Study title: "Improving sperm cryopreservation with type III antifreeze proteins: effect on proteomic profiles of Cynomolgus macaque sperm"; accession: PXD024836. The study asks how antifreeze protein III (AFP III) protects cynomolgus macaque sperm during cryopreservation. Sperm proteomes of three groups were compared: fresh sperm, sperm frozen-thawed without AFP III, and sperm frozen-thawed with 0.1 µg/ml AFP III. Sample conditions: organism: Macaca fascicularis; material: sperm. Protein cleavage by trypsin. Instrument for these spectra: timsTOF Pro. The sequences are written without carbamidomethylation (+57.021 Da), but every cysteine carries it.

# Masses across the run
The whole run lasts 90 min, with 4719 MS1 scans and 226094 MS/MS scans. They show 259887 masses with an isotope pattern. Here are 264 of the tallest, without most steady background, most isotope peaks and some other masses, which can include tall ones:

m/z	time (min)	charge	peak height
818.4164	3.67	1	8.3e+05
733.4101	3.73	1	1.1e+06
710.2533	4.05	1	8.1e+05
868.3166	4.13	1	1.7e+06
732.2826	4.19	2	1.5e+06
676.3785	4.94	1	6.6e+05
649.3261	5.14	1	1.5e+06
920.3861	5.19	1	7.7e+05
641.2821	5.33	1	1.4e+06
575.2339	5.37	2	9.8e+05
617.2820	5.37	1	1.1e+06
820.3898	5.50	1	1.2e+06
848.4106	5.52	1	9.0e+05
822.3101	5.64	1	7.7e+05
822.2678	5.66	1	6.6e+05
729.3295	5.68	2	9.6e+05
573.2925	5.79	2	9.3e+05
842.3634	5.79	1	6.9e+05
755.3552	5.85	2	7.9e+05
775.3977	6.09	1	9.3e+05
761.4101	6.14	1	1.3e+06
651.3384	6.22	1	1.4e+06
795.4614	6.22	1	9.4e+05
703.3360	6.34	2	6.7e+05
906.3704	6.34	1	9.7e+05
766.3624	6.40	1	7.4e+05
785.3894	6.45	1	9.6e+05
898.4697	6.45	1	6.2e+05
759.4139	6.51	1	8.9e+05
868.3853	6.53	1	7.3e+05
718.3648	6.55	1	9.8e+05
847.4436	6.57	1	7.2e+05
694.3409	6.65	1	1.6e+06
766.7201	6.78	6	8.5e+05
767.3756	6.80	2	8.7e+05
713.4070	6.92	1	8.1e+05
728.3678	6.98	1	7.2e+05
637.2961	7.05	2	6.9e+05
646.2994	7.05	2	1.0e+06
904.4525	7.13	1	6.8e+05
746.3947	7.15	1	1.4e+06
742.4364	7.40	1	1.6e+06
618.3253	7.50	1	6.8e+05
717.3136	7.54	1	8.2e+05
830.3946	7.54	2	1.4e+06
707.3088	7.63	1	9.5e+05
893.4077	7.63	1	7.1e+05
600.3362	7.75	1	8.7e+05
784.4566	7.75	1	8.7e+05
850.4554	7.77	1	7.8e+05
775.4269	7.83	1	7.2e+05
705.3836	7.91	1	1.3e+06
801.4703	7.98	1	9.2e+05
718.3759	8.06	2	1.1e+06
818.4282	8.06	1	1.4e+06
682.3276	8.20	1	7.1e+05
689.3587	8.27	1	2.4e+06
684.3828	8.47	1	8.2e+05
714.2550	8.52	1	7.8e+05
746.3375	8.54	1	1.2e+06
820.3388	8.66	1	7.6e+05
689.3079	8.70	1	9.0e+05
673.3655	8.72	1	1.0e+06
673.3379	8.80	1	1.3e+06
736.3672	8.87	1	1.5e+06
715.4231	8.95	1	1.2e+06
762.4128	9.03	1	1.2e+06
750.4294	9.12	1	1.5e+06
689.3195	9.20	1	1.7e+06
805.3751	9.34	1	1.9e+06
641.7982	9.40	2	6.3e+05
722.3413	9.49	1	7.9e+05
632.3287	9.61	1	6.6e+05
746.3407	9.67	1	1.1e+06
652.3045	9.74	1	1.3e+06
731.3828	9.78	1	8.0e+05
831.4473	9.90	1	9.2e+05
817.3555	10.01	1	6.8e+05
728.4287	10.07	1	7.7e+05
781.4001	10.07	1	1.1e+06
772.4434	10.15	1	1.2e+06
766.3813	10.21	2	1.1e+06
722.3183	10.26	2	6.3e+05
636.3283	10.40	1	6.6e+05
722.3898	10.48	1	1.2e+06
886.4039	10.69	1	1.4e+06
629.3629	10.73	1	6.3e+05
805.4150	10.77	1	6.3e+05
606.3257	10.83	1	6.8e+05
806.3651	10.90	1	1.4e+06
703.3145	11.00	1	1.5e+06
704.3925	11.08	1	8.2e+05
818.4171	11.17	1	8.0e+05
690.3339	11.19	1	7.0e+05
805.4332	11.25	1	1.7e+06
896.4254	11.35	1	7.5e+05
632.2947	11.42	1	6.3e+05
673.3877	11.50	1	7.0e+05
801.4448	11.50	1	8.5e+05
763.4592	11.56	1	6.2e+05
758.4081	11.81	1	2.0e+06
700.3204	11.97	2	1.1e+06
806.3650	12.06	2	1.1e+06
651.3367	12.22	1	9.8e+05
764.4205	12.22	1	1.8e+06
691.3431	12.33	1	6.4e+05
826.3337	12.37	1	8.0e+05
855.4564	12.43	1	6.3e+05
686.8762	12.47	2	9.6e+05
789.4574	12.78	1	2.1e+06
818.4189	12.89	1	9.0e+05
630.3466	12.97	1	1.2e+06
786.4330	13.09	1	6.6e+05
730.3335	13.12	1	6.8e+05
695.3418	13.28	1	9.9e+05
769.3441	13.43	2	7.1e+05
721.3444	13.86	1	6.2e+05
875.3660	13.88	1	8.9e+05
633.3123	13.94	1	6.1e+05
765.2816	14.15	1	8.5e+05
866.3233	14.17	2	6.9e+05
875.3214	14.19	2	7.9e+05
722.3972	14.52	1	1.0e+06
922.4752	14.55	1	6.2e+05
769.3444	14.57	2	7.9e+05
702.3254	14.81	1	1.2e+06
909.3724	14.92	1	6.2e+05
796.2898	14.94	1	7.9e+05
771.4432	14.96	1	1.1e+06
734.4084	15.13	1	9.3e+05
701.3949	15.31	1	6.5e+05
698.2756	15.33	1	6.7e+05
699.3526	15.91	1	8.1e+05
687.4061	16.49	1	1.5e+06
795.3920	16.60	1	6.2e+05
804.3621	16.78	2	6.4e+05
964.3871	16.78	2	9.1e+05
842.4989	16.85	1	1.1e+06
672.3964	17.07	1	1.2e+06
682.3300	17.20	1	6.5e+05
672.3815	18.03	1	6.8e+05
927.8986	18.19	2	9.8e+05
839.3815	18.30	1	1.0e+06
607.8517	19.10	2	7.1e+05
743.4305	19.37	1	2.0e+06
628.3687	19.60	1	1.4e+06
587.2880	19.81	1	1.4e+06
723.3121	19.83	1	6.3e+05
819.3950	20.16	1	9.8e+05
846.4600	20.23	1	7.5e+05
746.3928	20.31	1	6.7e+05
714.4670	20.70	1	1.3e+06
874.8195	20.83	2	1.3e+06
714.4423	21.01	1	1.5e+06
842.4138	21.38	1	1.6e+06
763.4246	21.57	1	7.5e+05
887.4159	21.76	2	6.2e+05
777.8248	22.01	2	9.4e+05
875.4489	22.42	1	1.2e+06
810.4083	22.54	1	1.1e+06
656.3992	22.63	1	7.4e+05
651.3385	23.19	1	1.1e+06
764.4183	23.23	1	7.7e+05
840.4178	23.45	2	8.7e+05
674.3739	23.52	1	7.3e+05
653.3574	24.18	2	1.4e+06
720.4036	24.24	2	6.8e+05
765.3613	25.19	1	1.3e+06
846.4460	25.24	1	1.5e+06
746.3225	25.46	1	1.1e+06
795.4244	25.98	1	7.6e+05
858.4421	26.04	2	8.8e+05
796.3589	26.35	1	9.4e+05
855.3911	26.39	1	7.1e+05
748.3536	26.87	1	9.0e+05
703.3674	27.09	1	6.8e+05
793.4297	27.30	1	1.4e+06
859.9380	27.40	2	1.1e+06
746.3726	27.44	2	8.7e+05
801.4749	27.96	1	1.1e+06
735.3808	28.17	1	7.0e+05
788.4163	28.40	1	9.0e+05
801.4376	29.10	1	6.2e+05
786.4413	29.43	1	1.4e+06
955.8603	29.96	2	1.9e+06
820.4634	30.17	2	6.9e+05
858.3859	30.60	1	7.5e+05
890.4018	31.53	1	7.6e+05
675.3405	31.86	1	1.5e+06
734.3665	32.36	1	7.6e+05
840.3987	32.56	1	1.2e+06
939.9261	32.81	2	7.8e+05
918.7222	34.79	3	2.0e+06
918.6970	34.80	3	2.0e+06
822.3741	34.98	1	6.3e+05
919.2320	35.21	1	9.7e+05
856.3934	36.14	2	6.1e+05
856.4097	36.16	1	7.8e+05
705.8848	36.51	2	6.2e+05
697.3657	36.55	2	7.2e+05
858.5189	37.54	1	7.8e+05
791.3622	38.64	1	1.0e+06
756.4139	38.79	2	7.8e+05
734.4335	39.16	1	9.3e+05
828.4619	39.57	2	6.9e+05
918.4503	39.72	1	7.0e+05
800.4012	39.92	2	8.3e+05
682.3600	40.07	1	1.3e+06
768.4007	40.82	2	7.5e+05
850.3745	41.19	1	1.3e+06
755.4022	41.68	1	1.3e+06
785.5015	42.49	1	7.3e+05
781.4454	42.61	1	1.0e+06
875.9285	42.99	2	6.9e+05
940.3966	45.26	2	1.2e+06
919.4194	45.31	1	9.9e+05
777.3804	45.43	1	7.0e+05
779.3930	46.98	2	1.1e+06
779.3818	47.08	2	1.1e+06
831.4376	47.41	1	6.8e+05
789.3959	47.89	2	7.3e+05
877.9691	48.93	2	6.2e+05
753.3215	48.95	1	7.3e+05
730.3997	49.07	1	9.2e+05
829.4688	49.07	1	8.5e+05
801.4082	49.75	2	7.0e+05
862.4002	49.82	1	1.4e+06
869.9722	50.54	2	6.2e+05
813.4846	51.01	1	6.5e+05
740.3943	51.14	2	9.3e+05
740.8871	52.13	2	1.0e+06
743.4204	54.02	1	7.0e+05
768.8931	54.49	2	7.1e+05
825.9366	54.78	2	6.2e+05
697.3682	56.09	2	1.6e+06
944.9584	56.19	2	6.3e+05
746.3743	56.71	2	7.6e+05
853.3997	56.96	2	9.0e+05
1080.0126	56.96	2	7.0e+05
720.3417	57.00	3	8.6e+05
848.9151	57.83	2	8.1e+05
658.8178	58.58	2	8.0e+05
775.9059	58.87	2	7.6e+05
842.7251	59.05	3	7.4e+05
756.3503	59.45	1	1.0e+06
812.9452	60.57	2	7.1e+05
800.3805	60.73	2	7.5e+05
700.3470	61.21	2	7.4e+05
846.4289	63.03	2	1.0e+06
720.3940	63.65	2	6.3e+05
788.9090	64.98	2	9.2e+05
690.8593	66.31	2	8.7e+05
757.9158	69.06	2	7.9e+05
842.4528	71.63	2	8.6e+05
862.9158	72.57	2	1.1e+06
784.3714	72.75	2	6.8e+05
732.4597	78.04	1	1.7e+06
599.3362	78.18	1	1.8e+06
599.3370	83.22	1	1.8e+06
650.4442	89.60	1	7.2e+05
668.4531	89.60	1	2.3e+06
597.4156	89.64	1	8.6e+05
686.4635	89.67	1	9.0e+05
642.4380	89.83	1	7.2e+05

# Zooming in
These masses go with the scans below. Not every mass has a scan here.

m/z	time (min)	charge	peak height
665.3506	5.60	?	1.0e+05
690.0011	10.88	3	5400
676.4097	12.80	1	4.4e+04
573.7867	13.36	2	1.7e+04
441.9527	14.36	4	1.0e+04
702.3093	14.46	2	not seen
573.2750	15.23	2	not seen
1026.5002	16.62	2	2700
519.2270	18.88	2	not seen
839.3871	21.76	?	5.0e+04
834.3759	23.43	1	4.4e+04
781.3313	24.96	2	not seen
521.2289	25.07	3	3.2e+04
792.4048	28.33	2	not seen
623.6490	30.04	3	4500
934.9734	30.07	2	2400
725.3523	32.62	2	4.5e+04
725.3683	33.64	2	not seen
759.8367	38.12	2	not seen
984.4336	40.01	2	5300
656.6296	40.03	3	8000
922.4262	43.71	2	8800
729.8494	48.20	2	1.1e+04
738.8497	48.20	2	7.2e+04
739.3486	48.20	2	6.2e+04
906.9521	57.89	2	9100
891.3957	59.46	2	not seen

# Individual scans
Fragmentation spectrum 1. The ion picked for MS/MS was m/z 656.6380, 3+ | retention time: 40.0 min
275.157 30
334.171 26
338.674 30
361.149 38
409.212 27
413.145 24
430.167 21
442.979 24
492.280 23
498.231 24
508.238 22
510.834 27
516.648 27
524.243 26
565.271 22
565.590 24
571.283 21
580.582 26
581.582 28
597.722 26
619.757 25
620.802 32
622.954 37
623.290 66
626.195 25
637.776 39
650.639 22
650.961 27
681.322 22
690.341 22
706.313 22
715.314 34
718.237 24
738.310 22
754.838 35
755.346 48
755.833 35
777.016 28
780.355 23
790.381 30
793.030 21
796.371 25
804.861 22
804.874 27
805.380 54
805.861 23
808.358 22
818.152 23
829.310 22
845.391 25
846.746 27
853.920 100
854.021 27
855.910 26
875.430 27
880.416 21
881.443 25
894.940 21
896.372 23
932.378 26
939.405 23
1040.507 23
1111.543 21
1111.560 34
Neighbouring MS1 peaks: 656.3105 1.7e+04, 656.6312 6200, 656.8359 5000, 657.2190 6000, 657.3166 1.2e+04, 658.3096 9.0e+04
Putative peptide: TCVVMHEALHNHYTQK 99%
Fragment assignments:
338.674	y5++
361.149	b3
620.802	y10++
622.954	y15+++
623.290	y15+++ isotope
637.776	b11-H2O++
650.639	p-H2O+++
650.961	p-NH3+++
706.313	b12-H2O++
715.314	b12++
754.838	y12++
755.346	y12++ isotope
790.381	y6
845.391	y14-NH3++
853.920	y14++
1040.507	y8
1111.560	y9

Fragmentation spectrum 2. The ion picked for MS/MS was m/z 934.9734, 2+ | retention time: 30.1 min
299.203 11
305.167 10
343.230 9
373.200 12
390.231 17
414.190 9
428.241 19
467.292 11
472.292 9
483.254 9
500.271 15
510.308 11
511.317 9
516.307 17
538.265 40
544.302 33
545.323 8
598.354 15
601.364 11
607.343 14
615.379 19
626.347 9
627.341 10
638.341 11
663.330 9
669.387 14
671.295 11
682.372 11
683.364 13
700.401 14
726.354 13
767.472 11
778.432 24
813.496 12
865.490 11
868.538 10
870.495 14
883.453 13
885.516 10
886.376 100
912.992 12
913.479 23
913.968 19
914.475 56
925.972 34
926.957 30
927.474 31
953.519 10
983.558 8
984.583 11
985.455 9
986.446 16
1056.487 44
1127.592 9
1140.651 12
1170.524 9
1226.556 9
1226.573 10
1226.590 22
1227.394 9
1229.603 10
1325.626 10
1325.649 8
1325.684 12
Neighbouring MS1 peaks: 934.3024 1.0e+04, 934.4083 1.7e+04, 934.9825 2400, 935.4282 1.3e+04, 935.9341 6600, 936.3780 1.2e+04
Putative peptide: K(carb)TTGLVGLAVCSTPHER 90%
Fragment assignments:
538.265	y4
544.302	b5
626.347	b6-NH3
663.330	y12++
683.364	b7-NH3
700.401	b7
726.354	y6
813.496	b8
886.376	y7
925.972	p-H2O++
985.455	y8
1056.487	y9
1226.590	y11
1325.649	y12

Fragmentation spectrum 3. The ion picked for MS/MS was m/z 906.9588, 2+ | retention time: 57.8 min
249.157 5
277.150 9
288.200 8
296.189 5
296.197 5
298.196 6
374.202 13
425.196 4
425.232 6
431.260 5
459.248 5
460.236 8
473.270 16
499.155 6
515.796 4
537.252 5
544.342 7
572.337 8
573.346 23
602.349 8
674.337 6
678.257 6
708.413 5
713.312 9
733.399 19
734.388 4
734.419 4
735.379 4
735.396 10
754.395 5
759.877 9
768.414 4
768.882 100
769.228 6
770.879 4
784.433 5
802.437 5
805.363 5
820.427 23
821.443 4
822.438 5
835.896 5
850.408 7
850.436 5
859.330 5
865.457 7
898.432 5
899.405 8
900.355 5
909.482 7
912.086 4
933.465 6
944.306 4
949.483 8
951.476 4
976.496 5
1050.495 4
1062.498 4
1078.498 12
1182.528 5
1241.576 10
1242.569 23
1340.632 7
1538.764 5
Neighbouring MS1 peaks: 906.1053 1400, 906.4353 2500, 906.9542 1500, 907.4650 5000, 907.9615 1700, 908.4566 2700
Putative peptide: LYPVVYEESMNTVLR 99%
Fragment assignments:
249.157	a2
277.150	b2
288.200	y2
374.202	b3
473.270	b4
544.342	a5
572.337	b5
602.349	y5
733.399	y6
735.396	b6
759.877	y13-H2O++
768.882	y13++
820.427	y7
850.408	y14++
898.432	p-NH3++
949.483	y8
1062.498	b9-H2O
1078.498	y9
1241.576	y10
1340.632	y11

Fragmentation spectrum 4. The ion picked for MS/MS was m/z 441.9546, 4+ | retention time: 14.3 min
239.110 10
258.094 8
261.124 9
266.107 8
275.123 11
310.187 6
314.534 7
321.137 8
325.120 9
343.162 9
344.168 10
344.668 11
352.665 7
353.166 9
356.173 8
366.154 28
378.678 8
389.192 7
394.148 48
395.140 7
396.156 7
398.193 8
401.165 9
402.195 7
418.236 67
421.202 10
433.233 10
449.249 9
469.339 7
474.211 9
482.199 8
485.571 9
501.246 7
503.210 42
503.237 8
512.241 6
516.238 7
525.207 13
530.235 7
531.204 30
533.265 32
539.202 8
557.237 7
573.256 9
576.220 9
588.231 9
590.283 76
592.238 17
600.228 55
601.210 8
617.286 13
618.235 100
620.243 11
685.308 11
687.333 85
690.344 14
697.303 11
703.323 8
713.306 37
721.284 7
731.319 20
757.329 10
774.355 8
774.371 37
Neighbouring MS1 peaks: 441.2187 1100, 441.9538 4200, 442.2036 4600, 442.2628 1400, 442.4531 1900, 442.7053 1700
Putative peptide: unassigned

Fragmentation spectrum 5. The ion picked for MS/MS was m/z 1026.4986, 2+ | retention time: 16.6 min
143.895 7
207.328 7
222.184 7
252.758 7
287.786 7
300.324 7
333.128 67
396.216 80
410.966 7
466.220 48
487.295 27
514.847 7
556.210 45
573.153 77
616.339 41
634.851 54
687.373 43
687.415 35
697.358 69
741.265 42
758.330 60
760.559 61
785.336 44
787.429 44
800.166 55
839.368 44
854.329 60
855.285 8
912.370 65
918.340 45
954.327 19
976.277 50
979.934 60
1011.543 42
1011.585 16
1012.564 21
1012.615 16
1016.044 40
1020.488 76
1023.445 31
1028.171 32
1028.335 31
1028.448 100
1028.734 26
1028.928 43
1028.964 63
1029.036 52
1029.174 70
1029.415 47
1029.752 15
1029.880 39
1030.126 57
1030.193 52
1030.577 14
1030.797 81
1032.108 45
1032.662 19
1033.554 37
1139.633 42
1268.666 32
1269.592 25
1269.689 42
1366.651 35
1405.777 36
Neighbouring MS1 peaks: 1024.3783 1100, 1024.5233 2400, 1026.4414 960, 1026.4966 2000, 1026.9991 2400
Putative peptide: AMEVESHEKPQVAEALQR 90%
Fragment assignments:
487.295	y4
616.339	y5
634.851	y11++
687.373	y6
1011.543	y9
1023.445	b9-H2O
1139.633	y10
1268.666	y11
1405.777	y12

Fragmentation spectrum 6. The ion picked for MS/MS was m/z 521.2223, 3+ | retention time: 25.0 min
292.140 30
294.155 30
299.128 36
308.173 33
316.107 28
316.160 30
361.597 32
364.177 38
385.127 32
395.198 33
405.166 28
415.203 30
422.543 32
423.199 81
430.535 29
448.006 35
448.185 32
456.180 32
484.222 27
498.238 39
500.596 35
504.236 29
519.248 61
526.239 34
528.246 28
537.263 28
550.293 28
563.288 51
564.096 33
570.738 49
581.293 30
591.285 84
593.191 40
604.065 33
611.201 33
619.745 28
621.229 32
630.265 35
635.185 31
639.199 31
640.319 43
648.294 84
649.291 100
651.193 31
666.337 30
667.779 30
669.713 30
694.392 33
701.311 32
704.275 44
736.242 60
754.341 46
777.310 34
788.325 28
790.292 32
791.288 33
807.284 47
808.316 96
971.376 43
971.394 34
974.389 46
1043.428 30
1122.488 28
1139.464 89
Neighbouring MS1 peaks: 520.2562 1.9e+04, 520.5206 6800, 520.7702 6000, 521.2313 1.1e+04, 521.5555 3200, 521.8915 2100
Putative peptide: DLGHPAYCEDAWK 90%
Fragment assignments:
292.140	internal-GHP
316.160	y2-NH3
395.198	a4
423.199	b4
519.248	y4
563.288	a6
591.285	b6
621.229	internal-PAYCE
630.265	y10-NH3++
648.294	y5
754.341	b7
791.288	y6-NH3
808.316	y6
971.394	y7
1043.428	b9
1139.464	y9

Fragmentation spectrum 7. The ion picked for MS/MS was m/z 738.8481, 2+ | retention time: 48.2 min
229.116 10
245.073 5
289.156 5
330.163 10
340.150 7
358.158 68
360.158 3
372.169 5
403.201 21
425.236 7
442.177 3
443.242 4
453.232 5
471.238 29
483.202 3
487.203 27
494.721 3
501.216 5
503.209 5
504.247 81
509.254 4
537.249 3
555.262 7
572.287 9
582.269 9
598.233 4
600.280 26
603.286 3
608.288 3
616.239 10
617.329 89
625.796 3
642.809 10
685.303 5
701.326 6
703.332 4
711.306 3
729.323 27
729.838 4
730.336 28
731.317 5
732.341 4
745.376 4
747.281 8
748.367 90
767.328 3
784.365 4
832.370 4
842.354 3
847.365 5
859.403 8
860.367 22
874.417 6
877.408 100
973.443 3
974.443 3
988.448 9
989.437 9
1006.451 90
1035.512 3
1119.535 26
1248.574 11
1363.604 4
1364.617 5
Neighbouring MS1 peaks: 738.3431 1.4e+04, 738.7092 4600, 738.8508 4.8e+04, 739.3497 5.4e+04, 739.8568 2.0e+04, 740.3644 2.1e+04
Putative peptide: LDELEEMLTNNR 65%; else IDELEEMLTNNR 35%
Fragment assignments for the first candidate:
229.116	b2
245.073	internal-DE
289.156	y2
330.163	a3
340.150	b3-H2O
358.158	b3
403.201	y3
443.242	a4
453.232	b4-H2O
471.238	b4
494.721	y8-H2O++
501.216	internal-ELEE
503.209	internal-LEEM
504.247	y4
572.287	a5
582.269	b5-H2O
600.280	b5
617.329	y5
701.326	a6
711.306	b6-H2O
729.323	b6
729.838	p-H2O++
730.336	p-NH3++
748.367	y6
832.370	a7
842.354	b7-H2O
859.403	y7-H2O
860.367	b7
877.408	y7
973.443	b8
974.443	b8 isotope
988.448	y8-H2O
1006.451	y8
1119.535	y9
1248.574	y10
1363.604	y11
1364.617	y11 isotope

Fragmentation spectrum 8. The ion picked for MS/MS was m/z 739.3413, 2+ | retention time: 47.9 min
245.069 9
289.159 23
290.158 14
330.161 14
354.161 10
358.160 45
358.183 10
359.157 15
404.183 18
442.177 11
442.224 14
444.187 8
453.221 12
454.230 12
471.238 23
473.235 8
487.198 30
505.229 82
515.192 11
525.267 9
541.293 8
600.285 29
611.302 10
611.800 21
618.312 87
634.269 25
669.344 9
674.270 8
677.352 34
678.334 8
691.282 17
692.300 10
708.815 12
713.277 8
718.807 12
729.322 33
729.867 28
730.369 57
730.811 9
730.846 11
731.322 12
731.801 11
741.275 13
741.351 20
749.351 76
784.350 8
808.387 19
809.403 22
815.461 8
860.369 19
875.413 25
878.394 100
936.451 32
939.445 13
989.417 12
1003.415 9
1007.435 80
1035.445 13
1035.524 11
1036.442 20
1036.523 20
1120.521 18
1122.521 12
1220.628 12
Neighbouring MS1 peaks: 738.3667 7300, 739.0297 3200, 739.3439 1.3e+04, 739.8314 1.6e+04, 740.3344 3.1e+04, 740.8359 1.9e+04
Putative peptide: IDELEEMLTN(deam)NR 45%; else LDELEEMLTN(deam)NR 45%
Fragment assignments for the first candidate:
289.159	y2
330.161	a3
358.160	b3
404.183	y3
471.238	b4
487.198	internal-DELE
505.229	y4
600.285	b5
618.312	y5
729.322	b6
749.351	y6
860.369	b7
878.394	y7
989.417	y8-H2O
1007.435	y8
1120.521	y9

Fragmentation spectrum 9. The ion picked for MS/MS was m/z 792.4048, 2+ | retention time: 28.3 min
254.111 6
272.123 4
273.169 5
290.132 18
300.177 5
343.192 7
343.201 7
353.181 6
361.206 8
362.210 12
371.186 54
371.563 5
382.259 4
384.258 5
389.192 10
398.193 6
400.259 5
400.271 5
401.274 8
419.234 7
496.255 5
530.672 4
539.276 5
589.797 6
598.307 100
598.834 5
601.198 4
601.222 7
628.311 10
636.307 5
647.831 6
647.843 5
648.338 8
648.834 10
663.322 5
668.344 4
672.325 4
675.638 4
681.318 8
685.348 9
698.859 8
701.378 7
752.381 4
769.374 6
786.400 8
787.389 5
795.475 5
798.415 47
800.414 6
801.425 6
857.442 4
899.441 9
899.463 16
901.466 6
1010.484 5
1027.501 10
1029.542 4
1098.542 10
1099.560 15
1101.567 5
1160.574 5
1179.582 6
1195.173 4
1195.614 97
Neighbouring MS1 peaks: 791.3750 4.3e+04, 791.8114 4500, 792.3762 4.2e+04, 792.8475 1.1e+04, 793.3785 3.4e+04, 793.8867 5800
Putative peptide: STTVPAQTPWDKPR 90%
Fragment assignments:
272.123	b3-H2O
290.132	b3
371.186	b4-H2O
400.271	y3
539.276	b6-H2O
589.797	y10-NH3++
598.307	y10++
647.831	b12-H2O++
647.843	y11++
648.338	b12-H2O++ isotope
648.834	b12-H2O++ 2nd isotope
685.348	b7
701.378	y5
769.374	b8-NH3
786.400	b8
798.415	y6
899.463	y7
1010.484	y8-NH3
1098.542	y9
1195.614	y10

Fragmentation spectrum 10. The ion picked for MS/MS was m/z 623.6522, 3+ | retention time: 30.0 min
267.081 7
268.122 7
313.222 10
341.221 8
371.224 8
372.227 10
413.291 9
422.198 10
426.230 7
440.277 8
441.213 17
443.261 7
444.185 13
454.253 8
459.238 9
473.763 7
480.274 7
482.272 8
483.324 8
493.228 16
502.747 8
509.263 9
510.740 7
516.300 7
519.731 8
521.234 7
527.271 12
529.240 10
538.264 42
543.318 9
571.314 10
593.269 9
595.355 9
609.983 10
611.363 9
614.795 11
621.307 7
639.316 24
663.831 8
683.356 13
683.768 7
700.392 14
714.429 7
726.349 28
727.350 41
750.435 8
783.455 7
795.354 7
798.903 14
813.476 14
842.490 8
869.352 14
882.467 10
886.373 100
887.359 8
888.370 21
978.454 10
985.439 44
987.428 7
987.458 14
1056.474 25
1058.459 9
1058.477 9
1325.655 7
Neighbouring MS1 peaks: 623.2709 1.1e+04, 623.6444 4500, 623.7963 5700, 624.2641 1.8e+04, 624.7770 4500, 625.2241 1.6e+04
Putative peptide: (carb)-KTTGLVGLAVCSTPHER 45%; else K(carb)TTGLVGLAVCSTPHER 40%
Fragment assignments for the first candidate:
371.224	internal-TGLV
441.213	y3
493.228	y8++
519.731	y9-H2O++
521.234	y4-NH3
527.271	b5-NH3
538.264	y4
621.307	y5-H2O
639.316	y5
683.356	b7-NH3
700.392	b7
726.349	y6
798.903	y15++
813.476	b8
869.352	y7-NH3
886.373	y7
985.439	y8
1056.474	y9
1325.655	y12

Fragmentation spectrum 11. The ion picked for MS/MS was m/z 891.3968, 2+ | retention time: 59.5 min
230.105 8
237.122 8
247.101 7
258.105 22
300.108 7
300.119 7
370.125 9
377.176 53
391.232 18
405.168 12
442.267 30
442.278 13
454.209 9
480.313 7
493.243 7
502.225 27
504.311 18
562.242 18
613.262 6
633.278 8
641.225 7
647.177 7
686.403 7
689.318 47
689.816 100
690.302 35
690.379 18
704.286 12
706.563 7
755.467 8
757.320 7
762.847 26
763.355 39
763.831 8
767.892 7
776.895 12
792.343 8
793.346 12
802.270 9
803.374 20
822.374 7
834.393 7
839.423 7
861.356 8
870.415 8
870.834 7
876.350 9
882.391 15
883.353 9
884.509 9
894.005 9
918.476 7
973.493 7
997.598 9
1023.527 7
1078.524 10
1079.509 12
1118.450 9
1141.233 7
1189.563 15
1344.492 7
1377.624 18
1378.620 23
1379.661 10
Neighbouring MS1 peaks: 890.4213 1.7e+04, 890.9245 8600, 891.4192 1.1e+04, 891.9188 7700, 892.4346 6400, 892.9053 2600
Putative peptide: AADFPSDWSDGEIMLK 90%
Fragment assignments:
258.105	b3
377.176	a4
391.232	y3
405.168	b4
502.225	b5
504.311	y4
689.318	y12++
690.379	y6
704.286	b7
762.847	y13++
763.355	y13++ isotope
882.391	p-H2O++
1078.524	y9
1377.624	y12
1378.620	y12 isotope

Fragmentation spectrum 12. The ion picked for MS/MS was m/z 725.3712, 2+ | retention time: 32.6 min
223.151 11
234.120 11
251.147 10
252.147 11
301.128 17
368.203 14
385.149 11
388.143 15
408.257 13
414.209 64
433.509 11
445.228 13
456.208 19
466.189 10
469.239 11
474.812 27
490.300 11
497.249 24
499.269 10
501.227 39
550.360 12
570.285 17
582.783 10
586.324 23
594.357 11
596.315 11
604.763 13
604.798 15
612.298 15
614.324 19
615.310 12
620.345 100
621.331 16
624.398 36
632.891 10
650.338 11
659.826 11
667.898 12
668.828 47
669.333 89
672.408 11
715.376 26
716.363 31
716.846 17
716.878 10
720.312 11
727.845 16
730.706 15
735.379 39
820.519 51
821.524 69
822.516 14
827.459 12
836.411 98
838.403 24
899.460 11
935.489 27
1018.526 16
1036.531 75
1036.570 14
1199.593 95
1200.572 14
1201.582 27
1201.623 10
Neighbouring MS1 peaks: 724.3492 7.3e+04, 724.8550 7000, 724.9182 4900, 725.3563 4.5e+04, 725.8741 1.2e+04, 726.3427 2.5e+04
Putative peptide: IHYTVTN(deam)GLFQR 90%
Fragment assignments:
223.151	a2
251.147	b2
301.128	internal-HY
414.209	b3
497.249	b4-H2O
596.315	b5-H2O
614.324	b5
620.345	y5
659.826	y11-H2O++
668.828	y11++
715.376	b6
716.363	p-H2O++
836.411	y7
935.489	y8
1018.526	y9-H2O
1036.531	y9
1199.593	y10

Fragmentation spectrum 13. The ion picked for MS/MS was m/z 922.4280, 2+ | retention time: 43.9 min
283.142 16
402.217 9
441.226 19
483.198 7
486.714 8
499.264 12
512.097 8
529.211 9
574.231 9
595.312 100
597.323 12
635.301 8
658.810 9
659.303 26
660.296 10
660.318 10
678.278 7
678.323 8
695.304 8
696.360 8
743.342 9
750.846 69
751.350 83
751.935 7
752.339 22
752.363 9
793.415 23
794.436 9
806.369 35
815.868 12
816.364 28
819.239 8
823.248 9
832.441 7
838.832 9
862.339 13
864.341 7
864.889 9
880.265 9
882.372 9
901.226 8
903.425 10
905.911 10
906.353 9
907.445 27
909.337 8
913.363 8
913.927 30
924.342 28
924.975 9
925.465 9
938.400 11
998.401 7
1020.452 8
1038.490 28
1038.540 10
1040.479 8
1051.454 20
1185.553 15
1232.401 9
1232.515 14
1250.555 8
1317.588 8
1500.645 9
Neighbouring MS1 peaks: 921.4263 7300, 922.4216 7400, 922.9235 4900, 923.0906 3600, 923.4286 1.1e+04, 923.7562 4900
Putative peptide: ITEPSMFMNPTPPPER 99%
Fragment assignments:
441.226	b4
595.312	y5
658.810	y11++
659.303	b6
696.360	y6
750.846	y13++
751.350	y13++ isotope
793.415	y7
806.369	b7
907.445	y8
913.927	p-NH3++
1038.490	y9
1051.454	b9
1185.553	y10
1232.515	b11-NH3

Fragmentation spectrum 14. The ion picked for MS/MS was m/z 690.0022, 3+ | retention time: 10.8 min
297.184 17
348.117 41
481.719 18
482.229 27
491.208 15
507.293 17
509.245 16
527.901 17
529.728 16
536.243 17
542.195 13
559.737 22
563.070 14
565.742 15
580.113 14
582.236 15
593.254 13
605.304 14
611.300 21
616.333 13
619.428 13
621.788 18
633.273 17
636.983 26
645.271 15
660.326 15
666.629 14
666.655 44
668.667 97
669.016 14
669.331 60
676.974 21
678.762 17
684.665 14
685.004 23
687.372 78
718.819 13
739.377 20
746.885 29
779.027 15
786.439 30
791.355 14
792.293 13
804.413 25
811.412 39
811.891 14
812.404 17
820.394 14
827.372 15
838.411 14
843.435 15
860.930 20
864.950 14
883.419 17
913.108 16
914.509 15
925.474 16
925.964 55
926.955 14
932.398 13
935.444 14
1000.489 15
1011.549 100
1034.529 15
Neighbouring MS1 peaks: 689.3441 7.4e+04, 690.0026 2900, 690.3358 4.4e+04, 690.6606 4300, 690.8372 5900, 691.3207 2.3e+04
Against scan 5, this peptide measures about 16.00 Da heavier. Recurring here: scan 5's y5, y6 and y9.
Putative peptide: AM(ox)EVESHEKPQVAEALQR 99%
Fragment assignments:
348.117	b3
482.229	internal-SHEK
616.333	y5
633.273	b11-NH3++
668.667	p-CH4SO+++
687.372	y6
746.885	y13++
786.439	y7
791.355	b14++
811.412	y14++
860.930	y15++
883.419	b16++
914.509	y8
925.474	y16++
1011.549	y9

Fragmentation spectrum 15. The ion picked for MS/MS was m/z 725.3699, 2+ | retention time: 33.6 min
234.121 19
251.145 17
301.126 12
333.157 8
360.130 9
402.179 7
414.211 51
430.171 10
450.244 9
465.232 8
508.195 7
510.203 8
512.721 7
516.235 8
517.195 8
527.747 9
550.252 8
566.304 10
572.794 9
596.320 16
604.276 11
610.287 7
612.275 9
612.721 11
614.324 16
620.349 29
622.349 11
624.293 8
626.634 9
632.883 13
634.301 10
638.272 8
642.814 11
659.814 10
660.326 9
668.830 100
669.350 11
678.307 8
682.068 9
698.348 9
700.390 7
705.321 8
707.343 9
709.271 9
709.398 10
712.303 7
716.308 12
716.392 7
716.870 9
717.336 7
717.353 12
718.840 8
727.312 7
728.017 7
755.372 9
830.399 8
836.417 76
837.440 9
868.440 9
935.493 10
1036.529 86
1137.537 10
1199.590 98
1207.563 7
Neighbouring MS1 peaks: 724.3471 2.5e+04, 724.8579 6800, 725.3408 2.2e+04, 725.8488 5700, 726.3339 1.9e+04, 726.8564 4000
Same precursor as scan 12. Recurring here: scan 12's b3, b5, y5, y7, y8, y9, y10 and y11++.
Putative peptide: IHYTVTN(deam)GLFQR 90%
Fragment assignments:
251.145	b2
301.126	internal-HY
414.211	b3
450.244	y3
465.232	internal-YTVT
596.320	b5-H2O
614.324	b5
620.349	y5
659.814	y11-H2O++
660.326	y11-NH3++
668.830	y11++
716.870	p-NH3++
830.399	b7
836.417	y7
935.493	y8
1036.529	y9
1199.590	y10

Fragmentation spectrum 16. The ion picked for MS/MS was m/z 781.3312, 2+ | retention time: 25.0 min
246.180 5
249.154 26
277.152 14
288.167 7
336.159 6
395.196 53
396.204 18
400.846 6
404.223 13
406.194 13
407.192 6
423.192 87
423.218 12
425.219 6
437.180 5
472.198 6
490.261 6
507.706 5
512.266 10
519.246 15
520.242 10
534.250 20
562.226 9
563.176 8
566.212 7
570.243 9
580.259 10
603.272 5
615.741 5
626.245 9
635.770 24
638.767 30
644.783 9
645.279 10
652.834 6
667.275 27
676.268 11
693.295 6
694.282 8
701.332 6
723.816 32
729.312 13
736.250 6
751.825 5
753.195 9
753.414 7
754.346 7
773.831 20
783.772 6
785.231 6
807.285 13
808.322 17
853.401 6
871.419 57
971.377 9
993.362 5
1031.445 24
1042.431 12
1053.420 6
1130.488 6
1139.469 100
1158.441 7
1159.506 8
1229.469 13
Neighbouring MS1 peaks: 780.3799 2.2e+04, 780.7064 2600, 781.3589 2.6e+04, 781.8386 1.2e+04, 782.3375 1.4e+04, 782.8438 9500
Same neutral mass as scan 6, in a different charge state and at about the same time. Shared peaks include that scan's b4, b7, y4, y6, y7 and y9.
Putative peptide: DLGHPAYCEDAWK 99%
Fragment assignments:
395.196	a4
404.223	y3
423.192	b4
519.246	y4
520.242	b5
570.243	y9++
638.767	y10++
667.275	y11++
723.816	y12++
736.250	internal-PAYCED
754.346	b7
808.322	y6
971.377	y7
1042.431	y8
1139.469	y9
1158.441	b10
1229.469	b11

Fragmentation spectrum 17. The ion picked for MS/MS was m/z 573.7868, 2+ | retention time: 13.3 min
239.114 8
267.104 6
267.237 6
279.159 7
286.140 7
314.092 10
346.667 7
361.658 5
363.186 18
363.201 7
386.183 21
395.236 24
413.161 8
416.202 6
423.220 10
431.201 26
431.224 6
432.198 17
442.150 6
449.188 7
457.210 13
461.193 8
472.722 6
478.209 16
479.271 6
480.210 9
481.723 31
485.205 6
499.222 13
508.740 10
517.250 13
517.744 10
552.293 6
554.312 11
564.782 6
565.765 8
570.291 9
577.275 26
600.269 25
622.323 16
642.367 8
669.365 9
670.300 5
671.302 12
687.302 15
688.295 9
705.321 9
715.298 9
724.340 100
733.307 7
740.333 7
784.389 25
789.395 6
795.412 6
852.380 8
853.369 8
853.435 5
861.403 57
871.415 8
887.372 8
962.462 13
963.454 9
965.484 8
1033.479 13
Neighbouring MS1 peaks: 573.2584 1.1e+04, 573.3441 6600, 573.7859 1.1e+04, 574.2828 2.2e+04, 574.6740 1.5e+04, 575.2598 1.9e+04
Putative peptide: IATHFVDSEK 99%
Fragment assignments:
363.186	y3
431.201	y7++
461.193	y4-NH3
472.722	y8-H2O++
478.209	y4
481.723	y8++
499.222	internal-HFVD
508.740	y9-NH3++
517.250	y9++
552.293	b5-H2O
564.782	p-H2O++
570.291	b5
577.275	y5
669.365	b6
724.340	y6
784.389	b7
861.403	y7
871.415	b8
962.462	y8
1033.479	y9

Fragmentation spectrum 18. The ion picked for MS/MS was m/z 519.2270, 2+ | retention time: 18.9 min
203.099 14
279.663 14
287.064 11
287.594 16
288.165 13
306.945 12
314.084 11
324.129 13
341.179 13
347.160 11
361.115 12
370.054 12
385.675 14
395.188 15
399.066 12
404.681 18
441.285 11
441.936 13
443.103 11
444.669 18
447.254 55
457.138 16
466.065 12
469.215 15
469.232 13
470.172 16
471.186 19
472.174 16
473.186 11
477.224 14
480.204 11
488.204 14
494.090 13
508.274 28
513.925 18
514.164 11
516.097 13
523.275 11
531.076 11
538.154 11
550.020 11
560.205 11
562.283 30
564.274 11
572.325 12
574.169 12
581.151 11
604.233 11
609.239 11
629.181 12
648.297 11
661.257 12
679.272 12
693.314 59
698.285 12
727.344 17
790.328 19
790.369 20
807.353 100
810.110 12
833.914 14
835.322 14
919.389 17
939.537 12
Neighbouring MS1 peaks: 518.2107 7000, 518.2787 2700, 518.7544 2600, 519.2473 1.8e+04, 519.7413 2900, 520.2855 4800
Putative peptide: TENMDKDGK 95%
Fragment assignments:
203.099	a2
347.160	y6++
361.115	internal-NMD
447.254	y4
562.283	y5
574.169	b5-NH3
693.314	y6
790.328	y7-NH3
807.353	y7
919.389	y8-NH3

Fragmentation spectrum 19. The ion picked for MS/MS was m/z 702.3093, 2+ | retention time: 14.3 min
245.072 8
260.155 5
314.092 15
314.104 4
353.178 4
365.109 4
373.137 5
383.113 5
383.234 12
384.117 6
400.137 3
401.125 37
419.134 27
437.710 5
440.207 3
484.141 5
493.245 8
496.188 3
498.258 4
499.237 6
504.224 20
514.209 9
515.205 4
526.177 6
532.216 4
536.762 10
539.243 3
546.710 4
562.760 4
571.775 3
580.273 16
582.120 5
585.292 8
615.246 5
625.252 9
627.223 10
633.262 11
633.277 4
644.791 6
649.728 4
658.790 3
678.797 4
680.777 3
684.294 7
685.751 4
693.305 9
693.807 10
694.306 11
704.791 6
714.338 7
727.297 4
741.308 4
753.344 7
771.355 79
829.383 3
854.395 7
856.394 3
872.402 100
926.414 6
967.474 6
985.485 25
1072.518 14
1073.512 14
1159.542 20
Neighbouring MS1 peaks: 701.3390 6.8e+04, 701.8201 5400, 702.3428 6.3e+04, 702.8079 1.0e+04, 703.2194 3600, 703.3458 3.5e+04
Putative peptide: DESSLTGESDHVK 99%
Fragment assignments:
245.072	b2
314.092	b3-H2O
383.234	y3
401.125	b4-H2O
419.134	b4
493.245	y9++
498.258	y4
504.224	a5
514.209	b5-H2O
532.216	b5
536.762	y10++
571.775	y11-NH3++
580.273	y11++
585.292	y5
615.246	b6-H2O
633.277	b6
644.791	y12++
693.305	p-H2O++
693.807	p-NH3++
694.306	p-NH3++ isotope
714.338	y6
753.344	y7-H2O
771.355	y7
854.395	y8-H2O
872.402	y8
967.474	y9-H2O
985.485	y9
1072.518	y10
1073.512	y10 isotope
1159.542	y11

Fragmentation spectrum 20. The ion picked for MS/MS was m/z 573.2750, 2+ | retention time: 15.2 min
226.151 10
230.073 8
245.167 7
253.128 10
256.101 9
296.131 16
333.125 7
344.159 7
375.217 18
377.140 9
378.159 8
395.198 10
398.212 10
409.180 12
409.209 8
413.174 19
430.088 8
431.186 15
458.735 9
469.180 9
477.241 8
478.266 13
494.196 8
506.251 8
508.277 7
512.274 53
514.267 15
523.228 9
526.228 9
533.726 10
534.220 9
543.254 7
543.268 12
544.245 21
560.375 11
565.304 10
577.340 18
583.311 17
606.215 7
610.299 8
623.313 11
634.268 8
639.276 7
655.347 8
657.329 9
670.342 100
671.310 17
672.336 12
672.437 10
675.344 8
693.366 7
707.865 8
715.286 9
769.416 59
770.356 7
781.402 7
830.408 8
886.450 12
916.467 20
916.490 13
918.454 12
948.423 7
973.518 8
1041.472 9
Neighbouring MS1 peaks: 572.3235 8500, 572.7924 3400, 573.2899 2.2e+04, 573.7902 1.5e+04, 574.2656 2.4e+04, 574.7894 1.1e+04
Putative peptide: DNFVSAHLDK 99%
Fragment assignments:
230.073	b2
296.131	internal-SAH
375.217	y3
377.140	b3
395.198	internal-VSAH
458.735	y8++
512.274	y4
565.304	y5-H2O
583.311	y5
634.268	b6
670.342	y6
769.416	y7
916.467	y8

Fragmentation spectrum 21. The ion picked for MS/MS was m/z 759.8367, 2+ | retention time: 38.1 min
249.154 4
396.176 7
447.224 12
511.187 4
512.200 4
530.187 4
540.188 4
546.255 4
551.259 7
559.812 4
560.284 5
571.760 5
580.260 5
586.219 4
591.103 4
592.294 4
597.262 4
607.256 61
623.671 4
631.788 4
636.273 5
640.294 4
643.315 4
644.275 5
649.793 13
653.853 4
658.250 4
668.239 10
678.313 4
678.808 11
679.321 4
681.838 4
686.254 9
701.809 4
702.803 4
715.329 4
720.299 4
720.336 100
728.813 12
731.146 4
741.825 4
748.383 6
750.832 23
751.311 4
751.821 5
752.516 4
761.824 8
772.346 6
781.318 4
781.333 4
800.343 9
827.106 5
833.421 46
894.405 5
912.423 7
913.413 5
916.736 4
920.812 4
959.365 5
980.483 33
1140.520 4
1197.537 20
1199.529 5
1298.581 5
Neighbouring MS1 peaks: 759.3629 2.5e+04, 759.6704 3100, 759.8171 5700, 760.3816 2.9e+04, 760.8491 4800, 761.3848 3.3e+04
Putative peptide: YGTGCFLLCNTGR 99%
Fragment assignments:
447.224	y4
607.256	y5
649.793	y11++
668.239	b6-H2O
678.313	y12++
686.254	b6
720.336	y6
750.832	p-H2O++
781.333	b7-H2O
833.421	y7
894.405	b8-H2O
912.423	b8
980.483	y8
1140.520	y9
1197.537	y10
1298.581	y11

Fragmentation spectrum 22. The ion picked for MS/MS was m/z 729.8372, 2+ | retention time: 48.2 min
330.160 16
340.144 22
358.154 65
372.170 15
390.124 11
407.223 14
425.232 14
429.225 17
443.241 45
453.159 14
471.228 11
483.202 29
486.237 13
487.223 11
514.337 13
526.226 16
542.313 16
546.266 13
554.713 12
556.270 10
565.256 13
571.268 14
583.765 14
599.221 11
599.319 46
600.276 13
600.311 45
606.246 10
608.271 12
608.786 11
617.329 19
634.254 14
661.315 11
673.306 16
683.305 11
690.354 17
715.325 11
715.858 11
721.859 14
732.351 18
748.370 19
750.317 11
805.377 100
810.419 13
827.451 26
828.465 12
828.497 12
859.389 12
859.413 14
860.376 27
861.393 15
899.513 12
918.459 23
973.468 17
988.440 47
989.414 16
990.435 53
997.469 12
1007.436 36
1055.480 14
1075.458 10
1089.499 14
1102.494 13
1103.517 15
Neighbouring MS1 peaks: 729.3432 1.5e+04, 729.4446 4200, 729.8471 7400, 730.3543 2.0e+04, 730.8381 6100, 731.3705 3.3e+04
Putative peptide: IDELEE(-h2o)MLTNNR 20%; else IDELEEMLT(-h2o)NNR 10%; else LDELEEMLT(-h2o)NNR 5%; else another sequence or form 65%
Fragment assignments for the first candidate:
330.160	a3
340.144	b3-H2O
358.154	b3
372.170	internal-ELE
483.202	internal-ELEE(-h2o)
486.237	y4-H2O
487.223	y4-NH3
599.319	y5-H2O
600.276	b5
600.311	y5-NH3
617.329	y5
673.306	y11++
748.370	y6
859.413	y7
988.440	y8

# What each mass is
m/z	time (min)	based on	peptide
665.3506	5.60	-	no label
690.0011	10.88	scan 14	AM(ox)EVESHEKPQVAEALQR
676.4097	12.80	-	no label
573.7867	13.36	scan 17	IATHFVDSEK
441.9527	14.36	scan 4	no label
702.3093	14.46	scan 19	DESSLTGESDHVK
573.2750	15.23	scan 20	DNFVSAHLDK
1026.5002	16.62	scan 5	AMEVESHEKPQVAEALQR
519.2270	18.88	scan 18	TENMDKDGK
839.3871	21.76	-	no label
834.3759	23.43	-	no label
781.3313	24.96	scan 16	DLGHPAYCEDAWK
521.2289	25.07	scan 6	DLGHPAYCEDAWK
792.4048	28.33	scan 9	STTVPAQTPWDKPR
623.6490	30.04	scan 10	(carb)-KTTGLVGLAVCSTPHER (site uncertain)
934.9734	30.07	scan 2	K(carb)TTGLVGLAVCSTPHER
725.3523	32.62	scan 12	IHYTVTN(deam)GLFQR
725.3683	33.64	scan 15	IHYTVTN(deam)GLFQR
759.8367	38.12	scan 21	YGTGCFLLCNTGR
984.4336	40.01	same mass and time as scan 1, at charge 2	TCVVMHEALHNHYTQK
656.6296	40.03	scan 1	TCVVMHEALHNHYTQK
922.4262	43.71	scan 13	ITEPSMFMNPTPPPER
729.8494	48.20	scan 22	IDELEE(-h2o)MLTNNR (only a guess)
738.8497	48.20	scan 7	LDELEEMLTNNR (I or L uncertain)
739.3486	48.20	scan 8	IDELEEMLTN(deam)NR (I or L uncertain)
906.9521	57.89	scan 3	LYPVVYEESMNTVLR
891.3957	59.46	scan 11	AADFPSDWSDGEIMLK